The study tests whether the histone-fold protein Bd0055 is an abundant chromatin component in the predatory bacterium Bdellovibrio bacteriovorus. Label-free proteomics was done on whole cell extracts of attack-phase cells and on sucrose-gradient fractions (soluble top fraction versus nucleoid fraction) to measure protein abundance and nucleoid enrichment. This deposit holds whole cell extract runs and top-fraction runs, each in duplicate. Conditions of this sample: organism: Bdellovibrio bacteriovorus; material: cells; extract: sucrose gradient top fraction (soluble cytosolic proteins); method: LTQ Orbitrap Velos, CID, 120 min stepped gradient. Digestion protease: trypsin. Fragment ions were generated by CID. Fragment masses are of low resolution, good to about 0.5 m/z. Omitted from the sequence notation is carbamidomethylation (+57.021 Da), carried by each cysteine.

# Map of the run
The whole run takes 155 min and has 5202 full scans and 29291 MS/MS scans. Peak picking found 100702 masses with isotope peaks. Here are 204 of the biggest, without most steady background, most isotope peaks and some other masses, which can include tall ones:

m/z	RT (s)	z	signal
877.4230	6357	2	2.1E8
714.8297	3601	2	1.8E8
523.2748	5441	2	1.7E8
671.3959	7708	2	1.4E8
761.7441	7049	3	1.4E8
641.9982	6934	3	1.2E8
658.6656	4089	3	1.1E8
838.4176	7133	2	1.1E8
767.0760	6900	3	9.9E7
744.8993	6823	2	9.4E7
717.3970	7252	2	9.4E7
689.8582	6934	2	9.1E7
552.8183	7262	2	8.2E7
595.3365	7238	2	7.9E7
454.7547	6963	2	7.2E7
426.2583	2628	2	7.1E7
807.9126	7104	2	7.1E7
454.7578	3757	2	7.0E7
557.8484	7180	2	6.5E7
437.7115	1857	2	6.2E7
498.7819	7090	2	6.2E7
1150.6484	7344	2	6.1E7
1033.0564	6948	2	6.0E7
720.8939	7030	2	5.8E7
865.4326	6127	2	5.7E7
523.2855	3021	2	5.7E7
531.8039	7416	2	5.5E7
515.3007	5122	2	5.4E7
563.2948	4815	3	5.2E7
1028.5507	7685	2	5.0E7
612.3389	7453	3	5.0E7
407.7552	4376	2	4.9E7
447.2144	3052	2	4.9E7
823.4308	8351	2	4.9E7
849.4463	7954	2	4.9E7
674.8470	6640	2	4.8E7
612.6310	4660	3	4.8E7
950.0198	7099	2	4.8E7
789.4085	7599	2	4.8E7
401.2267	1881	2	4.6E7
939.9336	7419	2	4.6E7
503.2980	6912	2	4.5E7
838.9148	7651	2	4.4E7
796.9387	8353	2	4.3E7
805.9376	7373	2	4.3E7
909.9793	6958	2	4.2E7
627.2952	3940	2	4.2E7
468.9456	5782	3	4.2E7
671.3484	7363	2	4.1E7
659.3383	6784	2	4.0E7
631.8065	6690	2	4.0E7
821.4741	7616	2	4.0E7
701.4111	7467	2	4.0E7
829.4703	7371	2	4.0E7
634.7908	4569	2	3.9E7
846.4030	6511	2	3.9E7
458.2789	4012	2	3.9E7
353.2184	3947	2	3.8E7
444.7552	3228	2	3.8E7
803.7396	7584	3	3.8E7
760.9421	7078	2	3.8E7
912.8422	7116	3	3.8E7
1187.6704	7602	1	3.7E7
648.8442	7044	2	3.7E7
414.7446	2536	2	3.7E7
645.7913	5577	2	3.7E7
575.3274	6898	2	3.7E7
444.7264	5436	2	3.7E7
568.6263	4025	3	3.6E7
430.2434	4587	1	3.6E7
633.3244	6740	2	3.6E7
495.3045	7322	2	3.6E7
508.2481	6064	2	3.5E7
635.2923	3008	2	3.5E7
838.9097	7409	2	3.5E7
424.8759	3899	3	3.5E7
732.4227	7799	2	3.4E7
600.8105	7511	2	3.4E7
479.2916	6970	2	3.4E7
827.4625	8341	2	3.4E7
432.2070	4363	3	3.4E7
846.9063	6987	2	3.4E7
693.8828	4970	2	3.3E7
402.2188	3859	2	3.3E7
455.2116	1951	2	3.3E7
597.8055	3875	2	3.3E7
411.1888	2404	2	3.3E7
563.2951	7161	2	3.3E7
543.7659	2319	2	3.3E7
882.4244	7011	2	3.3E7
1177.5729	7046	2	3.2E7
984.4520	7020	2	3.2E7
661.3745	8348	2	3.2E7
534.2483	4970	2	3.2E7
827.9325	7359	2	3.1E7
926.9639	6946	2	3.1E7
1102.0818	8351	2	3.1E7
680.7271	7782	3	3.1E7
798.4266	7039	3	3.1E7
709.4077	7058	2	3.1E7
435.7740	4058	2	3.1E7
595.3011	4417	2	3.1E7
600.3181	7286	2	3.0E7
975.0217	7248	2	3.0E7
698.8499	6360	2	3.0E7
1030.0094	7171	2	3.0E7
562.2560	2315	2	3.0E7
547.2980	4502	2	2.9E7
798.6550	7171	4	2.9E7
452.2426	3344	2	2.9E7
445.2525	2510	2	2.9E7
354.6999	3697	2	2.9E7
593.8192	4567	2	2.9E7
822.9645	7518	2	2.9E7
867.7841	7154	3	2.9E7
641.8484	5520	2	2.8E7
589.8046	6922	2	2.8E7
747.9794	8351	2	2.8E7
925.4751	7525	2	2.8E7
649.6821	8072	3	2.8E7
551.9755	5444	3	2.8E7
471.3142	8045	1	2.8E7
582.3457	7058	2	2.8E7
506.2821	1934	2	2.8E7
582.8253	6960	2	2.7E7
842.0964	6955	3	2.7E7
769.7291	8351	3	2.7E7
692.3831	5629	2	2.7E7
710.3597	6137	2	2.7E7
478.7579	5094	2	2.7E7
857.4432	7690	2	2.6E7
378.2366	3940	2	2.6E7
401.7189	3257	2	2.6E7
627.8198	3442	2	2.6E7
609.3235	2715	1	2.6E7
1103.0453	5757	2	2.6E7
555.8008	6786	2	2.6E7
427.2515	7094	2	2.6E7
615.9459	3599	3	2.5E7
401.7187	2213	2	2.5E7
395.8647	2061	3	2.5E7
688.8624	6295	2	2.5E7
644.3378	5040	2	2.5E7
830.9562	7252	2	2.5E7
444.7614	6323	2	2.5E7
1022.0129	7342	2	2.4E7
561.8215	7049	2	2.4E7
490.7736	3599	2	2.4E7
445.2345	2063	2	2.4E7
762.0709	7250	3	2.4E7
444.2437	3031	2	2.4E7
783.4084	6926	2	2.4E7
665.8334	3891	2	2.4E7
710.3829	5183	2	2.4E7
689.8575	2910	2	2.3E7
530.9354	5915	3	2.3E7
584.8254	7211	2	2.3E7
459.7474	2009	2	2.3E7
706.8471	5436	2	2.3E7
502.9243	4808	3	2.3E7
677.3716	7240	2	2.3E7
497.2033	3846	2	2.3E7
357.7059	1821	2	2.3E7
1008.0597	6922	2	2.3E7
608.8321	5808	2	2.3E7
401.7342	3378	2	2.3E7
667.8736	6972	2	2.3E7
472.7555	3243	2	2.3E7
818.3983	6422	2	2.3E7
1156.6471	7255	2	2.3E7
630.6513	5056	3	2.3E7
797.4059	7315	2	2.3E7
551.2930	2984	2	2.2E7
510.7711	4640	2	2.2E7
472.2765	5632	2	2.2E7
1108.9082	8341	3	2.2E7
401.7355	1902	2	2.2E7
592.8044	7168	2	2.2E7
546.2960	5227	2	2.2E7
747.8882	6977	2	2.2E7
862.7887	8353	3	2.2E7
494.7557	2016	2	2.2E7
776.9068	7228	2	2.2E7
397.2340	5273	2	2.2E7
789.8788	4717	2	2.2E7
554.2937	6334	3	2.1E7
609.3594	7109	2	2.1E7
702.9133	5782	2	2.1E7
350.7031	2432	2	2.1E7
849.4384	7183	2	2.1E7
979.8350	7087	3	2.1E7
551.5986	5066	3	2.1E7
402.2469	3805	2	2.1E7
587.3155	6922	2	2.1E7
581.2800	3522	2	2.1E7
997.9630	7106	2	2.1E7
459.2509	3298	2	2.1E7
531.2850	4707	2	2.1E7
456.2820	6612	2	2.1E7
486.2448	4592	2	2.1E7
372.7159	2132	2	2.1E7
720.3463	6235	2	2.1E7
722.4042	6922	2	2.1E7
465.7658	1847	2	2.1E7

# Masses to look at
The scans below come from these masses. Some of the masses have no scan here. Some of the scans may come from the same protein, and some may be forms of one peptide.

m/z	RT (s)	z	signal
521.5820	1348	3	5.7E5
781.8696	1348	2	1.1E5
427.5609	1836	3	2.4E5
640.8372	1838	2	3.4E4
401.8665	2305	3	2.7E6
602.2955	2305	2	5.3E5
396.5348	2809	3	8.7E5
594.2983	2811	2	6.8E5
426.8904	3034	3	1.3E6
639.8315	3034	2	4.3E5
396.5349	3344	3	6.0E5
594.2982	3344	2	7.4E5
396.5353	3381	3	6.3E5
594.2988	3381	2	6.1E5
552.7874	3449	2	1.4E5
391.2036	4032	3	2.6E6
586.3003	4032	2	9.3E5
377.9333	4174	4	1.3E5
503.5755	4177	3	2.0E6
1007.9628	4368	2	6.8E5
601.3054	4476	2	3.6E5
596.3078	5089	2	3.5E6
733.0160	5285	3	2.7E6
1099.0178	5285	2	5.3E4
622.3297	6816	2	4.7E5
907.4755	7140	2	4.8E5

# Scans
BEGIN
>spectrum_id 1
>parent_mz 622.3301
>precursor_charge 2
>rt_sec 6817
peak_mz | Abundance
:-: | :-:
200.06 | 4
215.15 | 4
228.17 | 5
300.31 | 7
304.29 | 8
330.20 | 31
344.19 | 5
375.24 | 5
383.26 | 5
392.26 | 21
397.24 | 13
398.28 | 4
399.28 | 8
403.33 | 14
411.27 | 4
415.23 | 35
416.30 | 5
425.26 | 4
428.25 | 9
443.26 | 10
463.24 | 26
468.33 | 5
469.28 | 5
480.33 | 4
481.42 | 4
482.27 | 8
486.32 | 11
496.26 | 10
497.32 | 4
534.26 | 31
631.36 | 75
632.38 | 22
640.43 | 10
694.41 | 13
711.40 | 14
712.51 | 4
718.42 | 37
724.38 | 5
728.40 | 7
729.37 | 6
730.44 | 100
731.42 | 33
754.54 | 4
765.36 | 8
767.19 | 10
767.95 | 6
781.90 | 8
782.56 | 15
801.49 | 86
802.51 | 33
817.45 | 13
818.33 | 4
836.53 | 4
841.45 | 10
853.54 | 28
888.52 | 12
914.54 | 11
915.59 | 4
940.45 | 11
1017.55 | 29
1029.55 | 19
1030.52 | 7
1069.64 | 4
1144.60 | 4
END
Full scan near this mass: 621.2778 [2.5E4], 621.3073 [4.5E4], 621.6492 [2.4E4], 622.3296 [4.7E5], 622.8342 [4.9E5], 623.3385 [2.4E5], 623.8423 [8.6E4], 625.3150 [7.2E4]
Peptide call: VDDLAVDLVER [99%]
Fragment assignments: y2 = 304.29, y3 = 403.33, y5 = 631.36, y6 = 730.44, y7 = 801.49, y8 = 914.54, y9 = 1029.55, y10 = 1144.60, b2 = 215.15, b3 = 330.20, b4 = 443.26, b7 = 728.40, b8 = 841.45, b9 = 940.45, b10 = 1069.64, y7-H2O++ = 392.26, b4-H2O = 425.26, b5-H2O = 496.26, a4 = 415.23, a5 = 486.32, b5-H2O 13C = 497.32, y5 13C = 632.38, y6 13C = 731.42, y7 13C = 802.51, y8 13C = 915.59, y9 13C = 1030.52

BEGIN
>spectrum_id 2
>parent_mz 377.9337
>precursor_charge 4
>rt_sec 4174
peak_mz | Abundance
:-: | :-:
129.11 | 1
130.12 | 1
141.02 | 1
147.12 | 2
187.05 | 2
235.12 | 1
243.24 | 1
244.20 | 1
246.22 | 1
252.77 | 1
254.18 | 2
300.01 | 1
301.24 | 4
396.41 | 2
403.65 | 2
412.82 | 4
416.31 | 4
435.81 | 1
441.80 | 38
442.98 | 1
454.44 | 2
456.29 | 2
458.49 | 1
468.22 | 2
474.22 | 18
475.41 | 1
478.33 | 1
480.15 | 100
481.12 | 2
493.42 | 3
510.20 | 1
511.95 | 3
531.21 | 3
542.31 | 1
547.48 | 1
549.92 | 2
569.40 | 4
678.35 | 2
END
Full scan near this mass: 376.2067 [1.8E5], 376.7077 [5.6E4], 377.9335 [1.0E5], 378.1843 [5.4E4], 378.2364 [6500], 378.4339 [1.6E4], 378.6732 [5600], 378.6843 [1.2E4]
Peptide call: ADSHLGHLFDDGPK [99%]
Fragment assignments: y3 = 301.24, y5 = 531.21, y7++ = 396.41, y9++ = 493.42, y10++ = 549.92, y12+++ = 441.80, y13+++ = 480.15, y13-H2O+++ or y13-NH3+++ = 474.22

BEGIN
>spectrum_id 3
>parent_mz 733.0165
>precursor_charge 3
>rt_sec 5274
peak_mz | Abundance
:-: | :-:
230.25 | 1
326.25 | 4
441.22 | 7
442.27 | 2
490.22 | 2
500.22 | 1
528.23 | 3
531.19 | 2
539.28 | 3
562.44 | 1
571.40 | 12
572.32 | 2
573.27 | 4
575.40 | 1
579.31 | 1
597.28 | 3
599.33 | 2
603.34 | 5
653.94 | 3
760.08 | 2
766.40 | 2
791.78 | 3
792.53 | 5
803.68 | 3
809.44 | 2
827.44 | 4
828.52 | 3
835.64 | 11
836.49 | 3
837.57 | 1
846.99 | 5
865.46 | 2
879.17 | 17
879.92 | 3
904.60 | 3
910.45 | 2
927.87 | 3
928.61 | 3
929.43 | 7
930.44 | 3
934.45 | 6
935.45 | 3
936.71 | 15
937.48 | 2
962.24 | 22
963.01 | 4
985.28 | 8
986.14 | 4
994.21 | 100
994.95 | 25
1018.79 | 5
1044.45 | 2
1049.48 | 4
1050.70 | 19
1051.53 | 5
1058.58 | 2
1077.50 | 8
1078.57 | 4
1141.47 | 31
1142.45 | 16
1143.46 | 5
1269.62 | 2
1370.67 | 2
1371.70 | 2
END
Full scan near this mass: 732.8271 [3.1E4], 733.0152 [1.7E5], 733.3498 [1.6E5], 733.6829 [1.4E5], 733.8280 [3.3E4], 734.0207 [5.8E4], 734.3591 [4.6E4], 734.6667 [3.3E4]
Peptide call: PIDDSSLVTKPDYEM[+15.9949]SVER [99%]
Fragment assignments: y4 = 490.22, y7 = 929.43, y9 = 1141.47, y9++ = 571.40, y10 = 1269.62, y11 = 1370.67, y14++ = 835.64, y15++ = 879.17, y16++ = 936.71, y17++ = 994.21, y18++ = 1050.70, b3 = 326.25, b4 = 441.22, b5 = 528.23, b8 = 827.44, b9 = 928.61, b6-H2O = 597.28, b4 13C = 442.27, y7 13C = 930.44, y9 13C = 1142.45, y11 13C = 1371.70

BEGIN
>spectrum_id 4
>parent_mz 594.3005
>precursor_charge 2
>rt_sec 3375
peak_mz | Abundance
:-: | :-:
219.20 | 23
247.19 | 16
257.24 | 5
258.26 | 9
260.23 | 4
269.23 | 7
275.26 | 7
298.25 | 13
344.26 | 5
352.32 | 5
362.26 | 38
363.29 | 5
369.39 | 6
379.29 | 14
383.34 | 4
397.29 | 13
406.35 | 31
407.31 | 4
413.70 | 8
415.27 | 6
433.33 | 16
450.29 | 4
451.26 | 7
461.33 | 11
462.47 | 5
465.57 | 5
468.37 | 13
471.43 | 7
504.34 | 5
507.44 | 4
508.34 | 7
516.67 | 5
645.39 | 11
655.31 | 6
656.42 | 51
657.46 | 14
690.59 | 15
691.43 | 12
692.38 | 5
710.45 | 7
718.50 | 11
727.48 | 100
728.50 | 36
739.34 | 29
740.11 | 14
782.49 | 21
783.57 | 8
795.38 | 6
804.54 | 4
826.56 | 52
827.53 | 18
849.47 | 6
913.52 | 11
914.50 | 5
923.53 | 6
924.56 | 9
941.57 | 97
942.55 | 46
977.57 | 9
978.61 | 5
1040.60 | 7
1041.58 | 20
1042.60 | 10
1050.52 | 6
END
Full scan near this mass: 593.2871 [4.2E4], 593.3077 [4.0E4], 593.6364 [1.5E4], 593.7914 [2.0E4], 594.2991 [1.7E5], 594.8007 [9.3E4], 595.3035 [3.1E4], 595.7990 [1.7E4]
Peptide call: M[+15.9949]VDVALHMQK [99%]
Fragment assignments: y2 = 275.26, y3 = 406.35, y5 = 656.42, y6 = 727.48, y7 = 826.56, y8 = 941.57, y8++ = 471.43, y9 = 1040.60, b2 = 247.19, b3 = 362.26, b4 = 461.33, b6 = 645.39, b7 = 782.49, b8 = 913.52, b9 = 1041.58, y2-H2O = 257.24, y2-NH3 = 258.26, y6-NH3 = 710.45, y8-H2O = 923.53, y8-NH3 = 924.56, b3-H2O = 344.26, a2 = 219.20, a4 = 433.33, a5 = 504.34, b3 13C = 363.29, y3 13C = 407.31, y5 13C = 657.46, y6 13C = 728.50, b7 13C = 783.57, y7 13C = 827.53, b8 13C = 914.50, y8 13C = 942.55, b9 13C = 1042.60

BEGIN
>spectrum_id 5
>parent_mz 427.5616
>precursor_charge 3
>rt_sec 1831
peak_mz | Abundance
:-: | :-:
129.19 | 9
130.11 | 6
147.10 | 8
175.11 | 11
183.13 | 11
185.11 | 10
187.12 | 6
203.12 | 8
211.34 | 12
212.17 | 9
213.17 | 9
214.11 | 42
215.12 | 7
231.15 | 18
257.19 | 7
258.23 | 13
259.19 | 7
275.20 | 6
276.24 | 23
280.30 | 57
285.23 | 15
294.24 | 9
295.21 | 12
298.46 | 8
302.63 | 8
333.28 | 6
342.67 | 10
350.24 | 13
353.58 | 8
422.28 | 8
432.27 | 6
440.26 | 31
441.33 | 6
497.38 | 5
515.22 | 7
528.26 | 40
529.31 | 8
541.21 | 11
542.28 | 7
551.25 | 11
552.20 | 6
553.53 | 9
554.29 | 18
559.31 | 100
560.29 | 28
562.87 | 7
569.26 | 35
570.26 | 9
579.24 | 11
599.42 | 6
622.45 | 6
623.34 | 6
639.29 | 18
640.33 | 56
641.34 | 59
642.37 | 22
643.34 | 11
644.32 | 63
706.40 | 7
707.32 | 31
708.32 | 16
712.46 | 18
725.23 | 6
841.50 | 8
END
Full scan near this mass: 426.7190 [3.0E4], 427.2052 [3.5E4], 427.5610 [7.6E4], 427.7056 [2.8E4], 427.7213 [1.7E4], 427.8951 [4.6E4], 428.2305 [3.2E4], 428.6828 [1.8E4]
Peptide call: LREEIAEQHR [90%]
Fragment assignments: y1 = 175.11, y3 = 440.26, y4 = 569.26, y4++ = 285.23, y5 = 640.33, y5+++ = 214.11, b4 = 528.26, b5 = 641.34, b6 = 712.46, b7 = 841.50, y4-H2O = 551.25, y8-H2O++ = 497.38, y2-NH3 or y7+++ = 295.21, y3 13C = 441.33, b4 13C = 529.31, y4 13C = 570.26, b5 13C = 642.37

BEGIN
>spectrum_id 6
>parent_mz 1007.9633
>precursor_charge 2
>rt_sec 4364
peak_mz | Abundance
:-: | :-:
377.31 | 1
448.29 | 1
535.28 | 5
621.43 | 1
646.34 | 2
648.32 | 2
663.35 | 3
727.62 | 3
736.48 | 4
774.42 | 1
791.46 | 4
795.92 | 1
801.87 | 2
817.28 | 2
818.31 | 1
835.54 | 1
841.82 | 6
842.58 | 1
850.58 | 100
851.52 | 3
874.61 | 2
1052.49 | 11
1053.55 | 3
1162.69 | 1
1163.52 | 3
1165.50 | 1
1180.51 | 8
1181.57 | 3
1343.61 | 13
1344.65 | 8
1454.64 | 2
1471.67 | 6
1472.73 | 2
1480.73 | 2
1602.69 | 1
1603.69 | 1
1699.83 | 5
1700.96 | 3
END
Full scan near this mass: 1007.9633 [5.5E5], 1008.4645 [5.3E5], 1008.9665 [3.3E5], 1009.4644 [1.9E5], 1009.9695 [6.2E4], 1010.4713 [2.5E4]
Peptide call: TLTPMQYQCTQQSATEK [99%]
Fragment assignments: y3 = 377.31, y4 = 448.29, y5 = 535.28, y6 = 663.35, y7 = 791.46, y9 = 1052.49, y10 = 1180.51, y11 = 1343.61, y12 = 1471.67, y12++ = 736.48, y13++ = 801.87, y14 = 1699.83, y14++ = 850.58, b12 = 1480.73, y6-NH3 = 646.34, y7-NH3 = 774.42, y10-NH3 = 1163.52, y12-NH3 = 1454.64, b7-H2O = 817.28, y9 13C = 1053.55, y10 13C = 1181.57, y11 13C = 1344.65, y12 13C = 1472.73, y14 13C = 1700.96

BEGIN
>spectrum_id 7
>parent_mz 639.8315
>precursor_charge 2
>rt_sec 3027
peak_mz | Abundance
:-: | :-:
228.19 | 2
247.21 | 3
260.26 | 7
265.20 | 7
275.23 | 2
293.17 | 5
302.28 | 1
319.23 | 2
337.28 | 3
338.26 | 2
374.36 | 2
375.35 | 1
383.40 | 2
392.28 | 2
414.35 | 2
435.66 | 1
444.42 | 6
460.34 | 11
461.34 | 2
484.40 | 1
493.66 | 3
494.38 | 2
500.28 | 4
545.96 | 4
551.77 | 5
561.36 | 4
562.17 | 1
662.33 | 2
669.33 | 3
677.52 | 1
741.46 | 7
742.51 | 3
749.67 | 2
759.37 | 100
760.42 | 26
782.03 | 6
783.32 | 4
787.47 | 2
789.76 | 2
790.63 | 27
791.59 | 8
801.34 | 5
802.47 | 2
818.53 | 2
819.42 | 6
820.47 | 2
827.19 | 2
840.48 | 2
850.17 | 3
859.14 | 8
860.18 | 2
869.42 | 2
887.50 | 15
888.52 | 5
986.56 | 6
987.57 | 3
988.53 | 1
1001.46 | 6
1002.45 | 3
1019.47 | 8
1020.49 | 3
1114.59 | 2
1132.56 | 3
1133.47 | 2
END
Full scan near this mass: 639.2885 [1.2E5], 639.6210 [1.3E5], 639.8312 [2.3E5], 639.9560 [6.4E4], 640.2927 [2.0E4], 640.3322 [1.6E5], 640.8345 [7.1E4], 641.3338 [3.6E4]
Peptide call: EYVKPSDAELK [99%]
Fragment assignments: y2 = 260.26, y4 = 460.34, y6 = 662.33, y7 = 759.37, y8 = 887.50, y8++ = 444.42, y9 = 986.56, b2 = 293.17, b3 = 392.28, b7 = 819.42, b9 = 1019.47, b10 = 1132.56, y7-H2O = 741.46, b7-H2O = 801.34, b9-H2O = 1001.46, b10-H2O = 1114.59, a2 = 265.20, y4 13C = 461.34, y7-H2O 13C = 742.51, y7 13C = 760.42, b7 13C = 820.47, y8 13C = 888.52, y9 13C = 987.57, b9 13C = 1020.49, b10 13C = 1133.47

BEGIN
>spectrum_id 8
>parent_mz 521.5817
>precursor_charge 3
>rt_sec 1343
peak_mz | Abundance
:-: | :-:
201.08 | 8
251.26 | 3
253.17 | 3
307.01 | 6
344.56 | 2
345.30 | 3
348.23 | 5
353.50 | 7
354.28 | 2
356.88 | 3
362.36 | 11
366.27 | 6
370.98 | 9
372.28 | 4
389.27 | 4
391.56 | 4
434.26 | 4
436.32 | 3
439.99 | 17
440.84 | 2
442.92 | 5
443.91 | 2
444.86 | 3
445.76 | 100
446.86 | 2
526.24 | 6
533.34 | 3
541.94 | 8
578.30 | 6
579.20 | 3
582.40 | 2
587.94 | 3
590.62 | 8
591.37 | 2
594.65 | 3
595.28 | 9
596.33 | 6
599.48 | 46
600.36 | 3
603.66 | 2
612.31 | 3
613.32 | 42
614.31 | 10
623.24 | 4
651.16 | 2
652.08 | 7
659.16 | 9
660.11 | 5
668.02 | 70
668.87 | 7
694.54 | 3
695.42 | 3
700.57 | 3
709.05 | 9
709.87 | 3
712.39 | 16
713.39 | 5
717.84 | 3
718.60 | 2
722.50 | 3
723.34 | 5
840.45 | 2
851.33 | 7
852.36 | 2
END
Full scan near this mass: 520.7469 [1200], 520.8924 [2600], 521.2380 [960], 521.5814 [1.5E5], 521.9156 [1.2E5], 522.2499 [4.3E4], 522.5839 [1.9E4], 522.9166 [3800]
Peptide call: DIHDNQQVSHQNK [99%]
Fragment assignments: y3 = 389.27, y4 = 526.24, y5 = 613.32, y6 = 712.39, y7 = 840.45, y10++ = 599.48, y11++ = 668.02, y11+++ = 445.76, b3 = 366.27, b5 = 595.28, b6 = 723.34, b6++ = 362.36, b7 = 851.33, b12++ = 709.05, y10-H2O++ or y10-NH3++ = 590.62, y11-H2O++ or y11-NH3++ = 659.16, y5 13C = 614.31, y6 13C = 713.39, b7 13C = 852.36

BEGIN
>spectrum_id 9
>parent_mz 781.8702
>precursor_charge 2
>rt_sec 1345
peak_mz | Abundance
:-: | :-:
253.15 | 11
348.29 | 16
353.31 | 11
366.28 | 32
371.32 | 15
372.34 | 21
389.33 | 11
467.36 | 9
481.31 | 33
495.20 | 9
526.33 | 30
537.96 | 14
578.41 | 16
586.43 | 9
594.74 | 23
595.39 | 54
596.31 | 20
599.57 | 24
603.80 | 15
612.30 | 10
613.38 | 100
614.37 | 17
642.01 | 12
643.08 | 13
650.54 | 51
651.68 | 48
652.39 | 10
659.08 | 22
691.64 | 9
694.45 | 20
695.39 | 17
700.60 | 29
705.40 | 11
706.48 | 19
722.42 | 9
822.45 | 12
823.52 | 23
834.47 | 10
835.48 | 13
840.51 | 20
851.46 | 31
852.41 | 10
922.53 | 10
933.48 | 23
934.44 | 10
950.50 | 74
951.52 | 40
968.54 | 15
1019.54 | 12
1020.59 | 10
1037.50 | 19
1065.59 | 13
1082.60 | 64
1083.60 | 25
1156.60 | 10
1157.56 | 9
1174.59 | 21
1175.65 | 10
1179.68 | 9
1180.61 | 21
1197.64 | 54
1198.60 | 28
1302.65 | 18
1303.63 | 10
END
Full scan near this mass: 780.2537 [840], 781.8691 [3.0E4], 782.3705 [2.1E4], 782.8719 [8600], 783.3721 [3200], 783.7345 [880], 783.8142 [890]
The same neutral mass as scan 8, at another charge and at about the same time. Recurring here: scan 8's b3, b5, b7, y3, y4, y5, y7 and y10++.
Peptide call: DIHDNQQVSHQNK [99%]
Fragment assignments: y3 = 389.33, y4 = 526.33, y5 = 613.38, y7 = 840.51, y8 = 968.54, y9 = 1082.60, y10 = 1197.64, y10++ = 599.57, b3 = 366.28, b4 = 481.31, b5 = 595.39, b7 = 851.46, b8 = 950.50, b9 = 1037.50, b10 = 1174.59, b11 = 1302.65, y3-H2O = 371.32, y6-H2O = 694.45, y7-H2O = 822.45, y7-NH3 = 823.52, y9-NH3 = 1065.59, y10-NH3 = 1180.61, b6-H2O = 705.40, b7-NH3 = 834.47, b8-NH3 = 933.48, b9-H2O = 1019.54, b10-H2O = 1156.60, a8 = 922.53, y5 13C = 614.37, b7 13C = 852.41, b8-NH3 13C = 934.44, b8 13C = 951.52, y9 13C = 1083.60, b10 13C = 1175.65, y10 13C = 1198.60, b11 13C = 1303.63

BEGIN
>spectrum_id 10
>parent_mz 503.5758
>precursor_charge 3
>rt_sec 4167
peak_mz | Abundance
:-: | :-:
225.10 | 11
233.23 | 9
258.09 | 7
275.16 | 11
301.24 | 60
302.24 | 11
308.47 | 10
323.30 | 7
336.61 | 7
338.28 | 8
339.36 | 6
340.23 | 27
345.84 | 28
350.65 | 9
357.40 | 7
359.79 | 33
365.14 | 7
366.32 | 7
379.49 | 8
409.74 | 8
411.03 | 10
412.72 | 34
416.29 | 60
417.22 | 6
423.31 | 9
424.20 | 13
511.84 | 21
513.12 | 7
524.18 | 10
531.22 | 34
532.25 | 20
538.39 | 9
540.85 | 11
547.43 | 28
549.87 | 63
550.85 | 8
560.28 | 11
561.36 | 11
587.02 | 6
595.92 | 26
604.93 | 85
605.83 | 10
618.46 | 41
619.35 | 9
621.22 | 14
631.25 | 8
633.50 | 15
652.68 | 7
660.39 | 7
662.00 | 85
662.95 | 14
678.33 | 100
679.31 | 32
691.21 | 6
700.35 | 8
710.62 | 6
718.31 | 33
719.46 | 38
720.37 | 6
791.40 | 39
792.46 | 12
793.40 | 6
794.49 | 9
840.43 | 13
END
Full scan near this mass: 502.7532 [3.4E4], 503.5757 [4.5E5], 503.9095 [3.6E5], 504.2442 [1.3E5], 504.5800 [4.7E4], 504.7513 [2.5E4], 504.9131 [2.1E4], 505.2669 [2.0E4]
Same neutral mass as scan 2, at another charge and at about the same time. Recurring here: that scan's y3, y5 and y10++.
Peptide call: ADSHLGHLFDDGPK [99%]
Fragment assignments: y3 = 301.24, y5 = 531.22, y6 = 678.33, y7 = 791.40, y10++ = 549.87, y11++ = 618.46, y11+++ = 412.72, y12++ = 662.00, y13++ = 719.46, b4 = 411.03, b5 = 524.18, b7 = 718.31, b7++ = 359.79, b10++ = 547.43, b11++ = 604.93, b12++ = 633.50, y6-H2O = 660.39, b7-H2O = 700.35, b7-H2O++ = 350.65, b10-H2O++ = 538.39, b11-H2O++ = 595.92, y4 or b8++ = 416.29, y6 13C = 679.31, y7 13C = 792.46

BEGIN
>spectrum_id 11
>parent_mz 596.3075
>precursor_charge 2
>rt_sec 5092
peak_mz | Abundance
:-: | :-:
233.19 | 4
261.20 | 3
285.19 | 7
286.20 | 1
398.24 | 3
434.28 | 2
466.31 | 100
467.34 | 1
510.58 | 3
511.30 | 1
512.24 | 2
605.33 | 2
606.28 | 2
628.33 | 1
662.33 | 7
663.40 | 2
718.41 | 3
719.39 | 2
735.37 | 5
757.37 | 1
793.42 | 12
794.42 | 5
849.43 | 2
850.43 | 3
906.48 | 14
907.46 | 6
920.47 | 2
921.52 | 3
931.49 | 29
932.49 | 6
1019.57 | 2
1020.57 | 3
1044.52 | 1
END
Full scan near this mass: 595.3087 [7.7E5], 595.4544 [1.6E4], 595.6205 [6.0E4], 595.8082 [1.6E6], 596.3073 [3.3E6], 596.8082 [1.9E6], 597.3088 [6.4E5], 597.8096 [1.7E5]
Peptide call: NGLLMVEGETK via the M+1 peak [90%]
Fragment assignments: y4 = 434.28, y6 = 662.33, y7 = 793.42, y8 = 906.48, y9 = 1019.57, y9++ = 510.58, b3 = 285.19, b4 = 398.24, b6 = 628.33, b7 = 757.37, b10 = 1044.52, b5-H2O = 511.30, b5-NH3 = 512.24, y6 13C = 663.40, y7 13C = 794.42, y8 13C = 907.46

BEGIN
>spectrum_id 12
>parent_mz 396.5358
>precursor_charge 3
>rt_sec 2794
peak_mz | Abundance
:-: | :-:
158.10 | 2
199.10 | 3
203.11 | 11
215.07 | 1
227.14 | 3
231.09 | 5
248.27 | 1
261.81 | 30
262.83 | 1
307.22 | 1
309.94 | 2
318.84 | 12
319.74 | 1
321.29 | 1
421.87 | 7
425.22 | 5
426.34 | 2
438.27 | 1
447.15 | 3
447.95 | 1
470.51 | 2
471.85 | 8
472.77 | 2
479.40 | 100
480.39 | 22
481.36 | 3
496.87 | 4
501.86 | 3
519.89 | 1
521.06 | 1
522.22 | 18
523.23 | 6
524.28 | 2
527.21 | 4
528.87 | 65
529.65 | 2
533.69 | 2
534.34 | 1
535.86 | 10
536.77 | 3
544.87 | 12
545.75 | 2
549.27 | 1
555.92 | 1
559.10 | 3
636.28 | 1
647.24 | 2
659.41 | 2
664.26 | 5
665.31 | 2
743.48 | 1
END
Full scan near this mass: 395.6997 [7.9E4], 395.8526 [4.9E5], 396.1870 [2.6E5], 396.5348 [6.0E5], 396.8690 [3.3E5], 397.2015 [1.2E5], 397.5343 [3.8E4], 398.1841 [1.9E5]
Peptide call: MVDVALHM[+15.9949]QK [85%] / something unlisted [15%]
Fragment assignments: y4 = 559.10, y8++ = 479.40, y9++ = 528.87, b2 = 231.09, a2 = 203.11

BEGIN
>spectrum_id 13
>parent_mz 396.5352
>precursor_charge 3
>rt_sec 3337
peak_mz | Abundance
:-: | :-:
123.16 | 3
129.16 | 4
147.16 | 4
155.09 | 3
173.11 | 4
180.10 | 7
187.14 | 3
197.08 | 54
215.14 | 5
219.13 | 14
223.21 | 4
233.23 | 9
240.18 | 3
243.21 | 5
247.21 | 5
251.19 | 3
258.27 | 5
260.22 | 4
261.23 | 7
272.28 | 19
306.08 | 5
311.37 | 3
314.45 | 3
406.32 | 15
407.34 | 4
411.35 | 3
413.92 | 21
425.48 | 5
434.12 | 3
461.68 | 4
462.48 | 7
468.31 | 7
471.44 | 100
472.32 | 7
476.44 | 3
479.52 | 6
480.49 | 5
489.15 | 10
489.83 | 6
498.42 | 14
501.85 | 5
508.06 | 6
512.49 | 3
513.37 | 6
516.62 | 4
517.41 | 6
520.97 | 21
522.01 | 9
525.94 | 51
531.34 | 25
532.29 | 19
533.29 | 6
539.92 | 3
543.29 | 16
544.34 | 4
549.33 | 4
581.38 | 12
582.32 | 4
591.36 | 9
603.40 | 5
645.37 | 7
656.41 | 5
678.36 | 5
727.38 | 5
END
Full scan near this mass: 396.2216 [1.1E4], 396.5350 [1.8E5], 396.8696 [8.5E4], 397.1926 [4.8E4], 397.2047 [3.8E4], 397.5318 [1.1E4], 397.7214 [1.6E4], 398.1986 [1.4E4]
Same neutral mass as scan 4, at another charge. Shared peaks include that scan's b2, b6, y3, y5, y6 and y8++.
Peptide call: M[+15.9949]VDVALHMQK [99%]
Fragment assignments: y1 = 147.16, y3 = 406.32, y4 = 543.29, y4++ = 272.28, y5 = 656.41, y6 = 727.38, y7++ = 413.92, y8++ = 471.44, y9++ = 520.97, b2 = 247.21, b6 = 645.37, a2 = 219.13, y3 13C = 407.34, y4 13C = 544.34

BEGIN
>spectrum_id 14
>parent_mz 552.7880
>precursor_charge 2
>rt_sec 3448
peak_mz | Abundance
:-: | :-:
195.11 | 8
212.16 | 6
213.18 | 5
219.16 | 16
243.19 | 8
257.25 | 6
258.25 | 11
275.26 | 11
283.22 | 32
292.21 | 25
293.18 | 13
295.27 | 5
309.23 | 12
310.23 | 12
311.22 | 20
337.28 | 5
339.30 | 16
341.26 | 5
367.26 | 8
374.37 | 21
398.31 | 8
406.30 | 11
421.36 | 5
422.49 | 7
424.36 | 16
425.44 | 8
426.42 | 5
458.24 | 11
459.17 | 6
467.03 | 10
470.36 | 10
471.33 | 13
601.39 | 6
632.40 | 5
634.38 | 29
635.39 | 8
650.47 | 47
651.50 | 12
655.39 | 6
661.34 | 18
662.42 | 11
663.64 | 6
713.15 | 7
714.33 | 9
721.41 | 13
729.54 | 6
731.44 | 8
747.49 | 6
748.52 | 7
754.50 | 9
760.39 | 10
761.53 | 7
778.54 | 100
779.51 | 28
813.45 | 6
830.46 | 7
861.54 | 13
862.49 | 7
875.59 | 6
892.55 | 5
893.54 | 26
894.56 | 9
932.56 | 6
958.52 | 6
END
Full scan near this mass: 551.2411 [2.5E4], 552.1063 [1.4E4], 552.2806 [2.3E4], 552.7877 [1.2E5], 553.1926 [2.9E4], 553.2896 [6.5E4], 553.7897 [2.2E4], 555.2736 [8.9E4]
Peptide call: NPDGAYLVQK [99%]
Fragment assignments: y2 = 275.26, y3 = 374.37, y5 = 650.47, y6 = 721.41, y7 = 778.54, y8 = 893.54, b2 = 212.16, b7 = 731.44, b8 = 830.46, b9 = 958.52, y2-H2O = 257.25, y2-NH3 = 258.25, y4-NH3 = 470.36, y8-H2O = 875.59, b2-NH3 = 195.11, b3-H2O = 309.23, b4-NH3 = 367.26, b6-NH3 = 601.39, b7-NH3 = 714.33, b8-NH3 = 813.45, y5 13C = 651.50, y7 13C = 779.51, y8 13C = 894.56

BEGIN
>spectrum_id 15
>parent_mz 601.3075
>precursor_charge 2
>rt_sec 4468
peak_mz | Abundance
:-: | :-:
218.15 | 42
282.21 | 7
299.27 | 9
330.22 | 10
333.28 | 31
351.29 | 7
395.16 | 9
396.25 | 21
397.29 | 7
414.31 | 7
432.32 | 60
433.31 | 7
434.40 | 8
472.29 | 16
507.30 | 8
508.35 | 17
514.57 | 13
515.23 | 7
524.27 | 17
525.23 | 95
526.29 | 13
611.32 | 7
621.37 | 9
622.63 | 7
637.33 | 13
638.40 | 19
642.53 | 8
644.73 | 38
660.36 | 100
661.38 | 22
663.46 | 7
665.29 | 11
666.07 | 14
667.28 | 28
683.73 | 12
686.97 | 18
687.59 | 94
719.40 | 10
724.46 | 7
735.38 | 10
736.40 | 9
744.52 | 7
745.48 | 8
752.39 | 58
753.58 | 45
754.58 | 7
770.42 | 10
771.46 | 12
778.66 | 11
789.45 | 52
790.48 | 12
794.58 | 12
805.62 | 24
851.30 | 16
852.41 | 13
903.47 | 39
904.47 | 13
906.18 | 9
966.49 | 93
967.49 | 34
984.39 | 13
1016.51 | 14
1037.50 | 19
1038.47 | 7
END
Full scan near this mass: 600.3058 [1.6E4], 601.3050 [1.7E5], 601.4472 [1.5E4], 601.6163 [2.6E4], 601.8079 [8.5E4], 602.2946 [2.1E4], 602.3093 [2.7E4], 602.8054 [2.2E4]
Peptide call: QGLNEIDVDAK [99%]
Fragment assignments: y2 = 218.15, y3 = 333.28, y4 = 432.32, y6 = 660.36, y7 = 789.45, y8 = 903.47, y9 = 1016.51, b3 = 299.27, b7 = 770.42, b9 = 984.39, y4-H2O = 414.31, y7-H2O = 771.46, b3-NH3 = 282.21, b4-NH3 = 396.25, b5-H2O = 524.27, b5-NH3 = 525.23, b6-H2O = 637.33, b6-NH3 = 638.40, b7-H2O = 752.39, b9-H2O = 966.49, b10-H2O = 1037.50, b4-H2O or y7++ = 395.16, b4-NH3 13C = 397.29, y4 13C = 433.31, b5-NH3 13C = 526.29, y6 13C = 661.38, y7 13C = 790.48, y8 13C = 904.47, b9-H2O 13C = 967.49

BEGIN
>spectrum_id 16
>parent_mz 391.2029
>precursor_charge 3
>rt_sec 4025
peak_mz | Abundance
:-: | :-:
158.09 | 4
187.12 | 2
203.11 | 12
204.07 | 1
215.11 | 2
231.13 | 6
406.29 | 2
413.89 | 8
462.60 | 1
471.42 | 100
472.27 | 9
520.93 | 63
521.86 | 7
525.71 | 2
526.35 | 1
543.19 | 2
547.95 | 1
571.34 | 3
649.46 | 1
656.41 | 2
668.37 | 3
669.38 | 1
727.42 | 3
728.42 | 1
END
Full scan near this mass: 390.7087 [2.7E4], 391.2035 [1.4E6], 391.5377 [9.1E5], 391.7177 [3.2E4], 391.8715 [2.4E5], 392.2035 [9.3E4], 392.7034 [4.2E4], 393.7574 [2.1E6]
Relative to scan 13, the neutral mass is about 16.00 Da lighter. Shared peaks include that scan's y4, y5, y6, y7++, y8++ and y9++. Moved by the same mass: that scan's b2 to 231.13.
Peptide call: MVDVALHMQK [99%]
Fragment assignments: y4 = 543.19, y5 = 656.41, y6 = 727.42, y7++ = 413.89, y8++ = 471.42, y9++ = 520.93, b2 = 231.13, a2 = 203.11, y6 13C = 728.42

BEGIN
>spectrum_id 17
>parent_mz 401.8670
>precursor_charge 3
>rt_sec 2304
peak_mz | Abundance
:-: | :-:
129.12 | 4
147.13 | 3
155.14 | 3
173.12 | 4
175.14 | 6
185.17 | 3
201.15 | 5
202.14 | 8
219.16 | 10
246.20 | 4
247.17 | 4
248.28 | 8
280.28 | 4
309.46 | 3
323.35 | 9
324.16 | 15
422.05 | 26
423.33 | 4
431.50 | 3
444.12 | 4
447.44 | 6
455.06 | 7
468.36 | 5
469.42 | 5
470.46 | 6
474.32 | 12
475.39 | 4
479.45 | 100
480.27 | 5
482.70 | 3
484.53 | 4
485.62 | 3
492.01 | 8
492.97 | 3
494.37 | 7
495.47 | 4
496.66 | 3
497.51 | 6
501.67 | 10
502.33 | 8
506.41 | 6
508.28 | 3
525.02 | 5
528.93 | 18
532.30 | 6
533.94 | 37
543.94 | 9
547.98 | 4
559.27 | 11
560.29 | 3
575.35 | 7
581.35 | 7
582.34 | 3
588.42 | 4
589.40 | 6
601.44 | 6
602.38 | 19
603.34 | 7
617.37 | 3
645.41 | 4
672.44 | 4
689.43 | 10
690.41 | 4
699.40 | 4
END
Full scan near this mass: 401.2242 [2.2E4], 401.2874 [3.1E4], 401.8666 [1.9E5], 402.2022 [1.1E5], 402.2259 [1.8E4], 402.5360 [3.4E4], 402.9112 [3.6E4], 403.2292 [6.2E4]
Relative to scan 4, the neutral mass is about 15.99 Da heavier. Shared peaks include scan 4's b2 and b6. Moved by the same mass, divided by the ion's charge: that scan's y5 to 672.44, y8++ to 479.45.
Peptide call: M[+15.9949]VDVALHM[+15.9949]QK [95%]
Fragment assignments: y1 = 147.13, y4 = 559.27, y5 = 672.44, y8++ = 479.45, y9++ = 528.93, b2 = 247.17, b5 = 532.30, b6 = 645.41, b6++ = 323.35, a2 = 219.16, y7++ or y3 = 422.05, y4 13C = 560.29

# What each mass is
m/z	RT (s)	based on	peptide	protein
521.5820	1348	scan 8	DIHDNQQVSHQNK	tatA
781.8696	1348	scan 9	DIHDNQQVSHQNK	tatA
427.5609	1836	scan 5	LREEIAEQHR	pflB
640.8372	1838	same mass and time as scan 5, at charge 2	LREEIAEQHR	pflB
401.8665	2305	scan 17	M[+15.9949]VDVALHM[+15.9949]QK	gapdh
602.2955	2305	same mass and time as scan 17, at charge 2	M[+15.9949]VDVALHM[+15.9949]QK	gapdh
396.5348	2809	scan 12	MVDVALHM[+15.9949]QK	gapdh
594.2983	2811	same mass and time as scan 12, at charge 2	MVDVALHM[+15.9949]QK	gapdh
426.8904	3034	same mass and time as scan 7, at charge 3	EYVKPSDAELK	peptide-methionine (R)-S-oxide reductase (Q6MN95)
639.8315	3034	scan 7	EYVKPSDAELK	peptide-methionine (R)-S-oxide reductase (Q6MN95)
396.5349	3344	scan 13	M[+15.9949]VDVALHMQK	gapdh
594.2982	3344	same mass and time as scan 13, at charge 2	M[+15.9949]VDVALHMQK	gapdh
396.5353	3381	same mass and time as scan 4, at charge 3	M[+15.9949]VDVALHMQK	gapdh
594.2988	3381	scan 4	M[+15.9949]VDVALHMQK	gapdh
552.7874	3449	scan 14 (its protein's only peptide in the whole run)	NPDGAYLVQK	Uncharacterized protein (Q6MMZ2) (rests on one peptide)
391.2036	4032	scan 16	MVDVALHMQK	gapdh
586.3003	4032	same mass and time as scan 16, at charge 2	MVDVALHMQK	gapdh
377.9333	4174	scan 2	ADSHLGHLFDDGPK	peptide-methionine (R)-S-oxide reductase (Q6MN95)
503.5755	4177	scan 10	ADSHLGHLFDDGPK	peptide-methionine (R)-S-oxide reductase (Q6MN95)
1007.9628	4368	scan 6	TLTPMQYQCTQQSATEK	peptide-methionine (R)-S-oxide reductase (Q6MN95)
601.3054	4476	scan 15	QGLNEIDVDAK	tatA
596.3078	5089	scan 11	NGLLMVEGETK via the M+1 peak	pnp
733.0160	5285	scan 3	PIDDSSLVTKPDYEM[+15.9949]SVER	peptide-methionine (R)-S-oxide reductase (Q6MN95)
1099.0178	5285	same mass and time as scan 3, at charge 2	PIDDSSLVTKPDYEM[+15.9949]SVER	peptide-methionine (R)-S-oxide reductase (Q6MN95)
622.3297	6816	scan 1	VDDLAVDLVER	pflB
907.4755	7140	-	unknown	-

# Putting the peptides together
- Scans 1 and 5: 2 peptides of Formate acetyltransferase 1 (pflB, P09373, Escherichia coli). These scans cover residues 220-229 and 574-584 of its 760 residues.
- Scans 2, 3, 6, 7 and 10: 4 peptides of peptide-methionine (R)-S-oxide reductase (Bd1365, Q6MN95). These scans cover residues 22-32, 34-50, 93-111 and 119-132 of its 175 residues.
- Scans 8, 9 and 15: 2 peptides of Sec-independent protein translocase protein TatA (tatA, Q6ML26). These scans cover residues 41-64 of its 79 residues.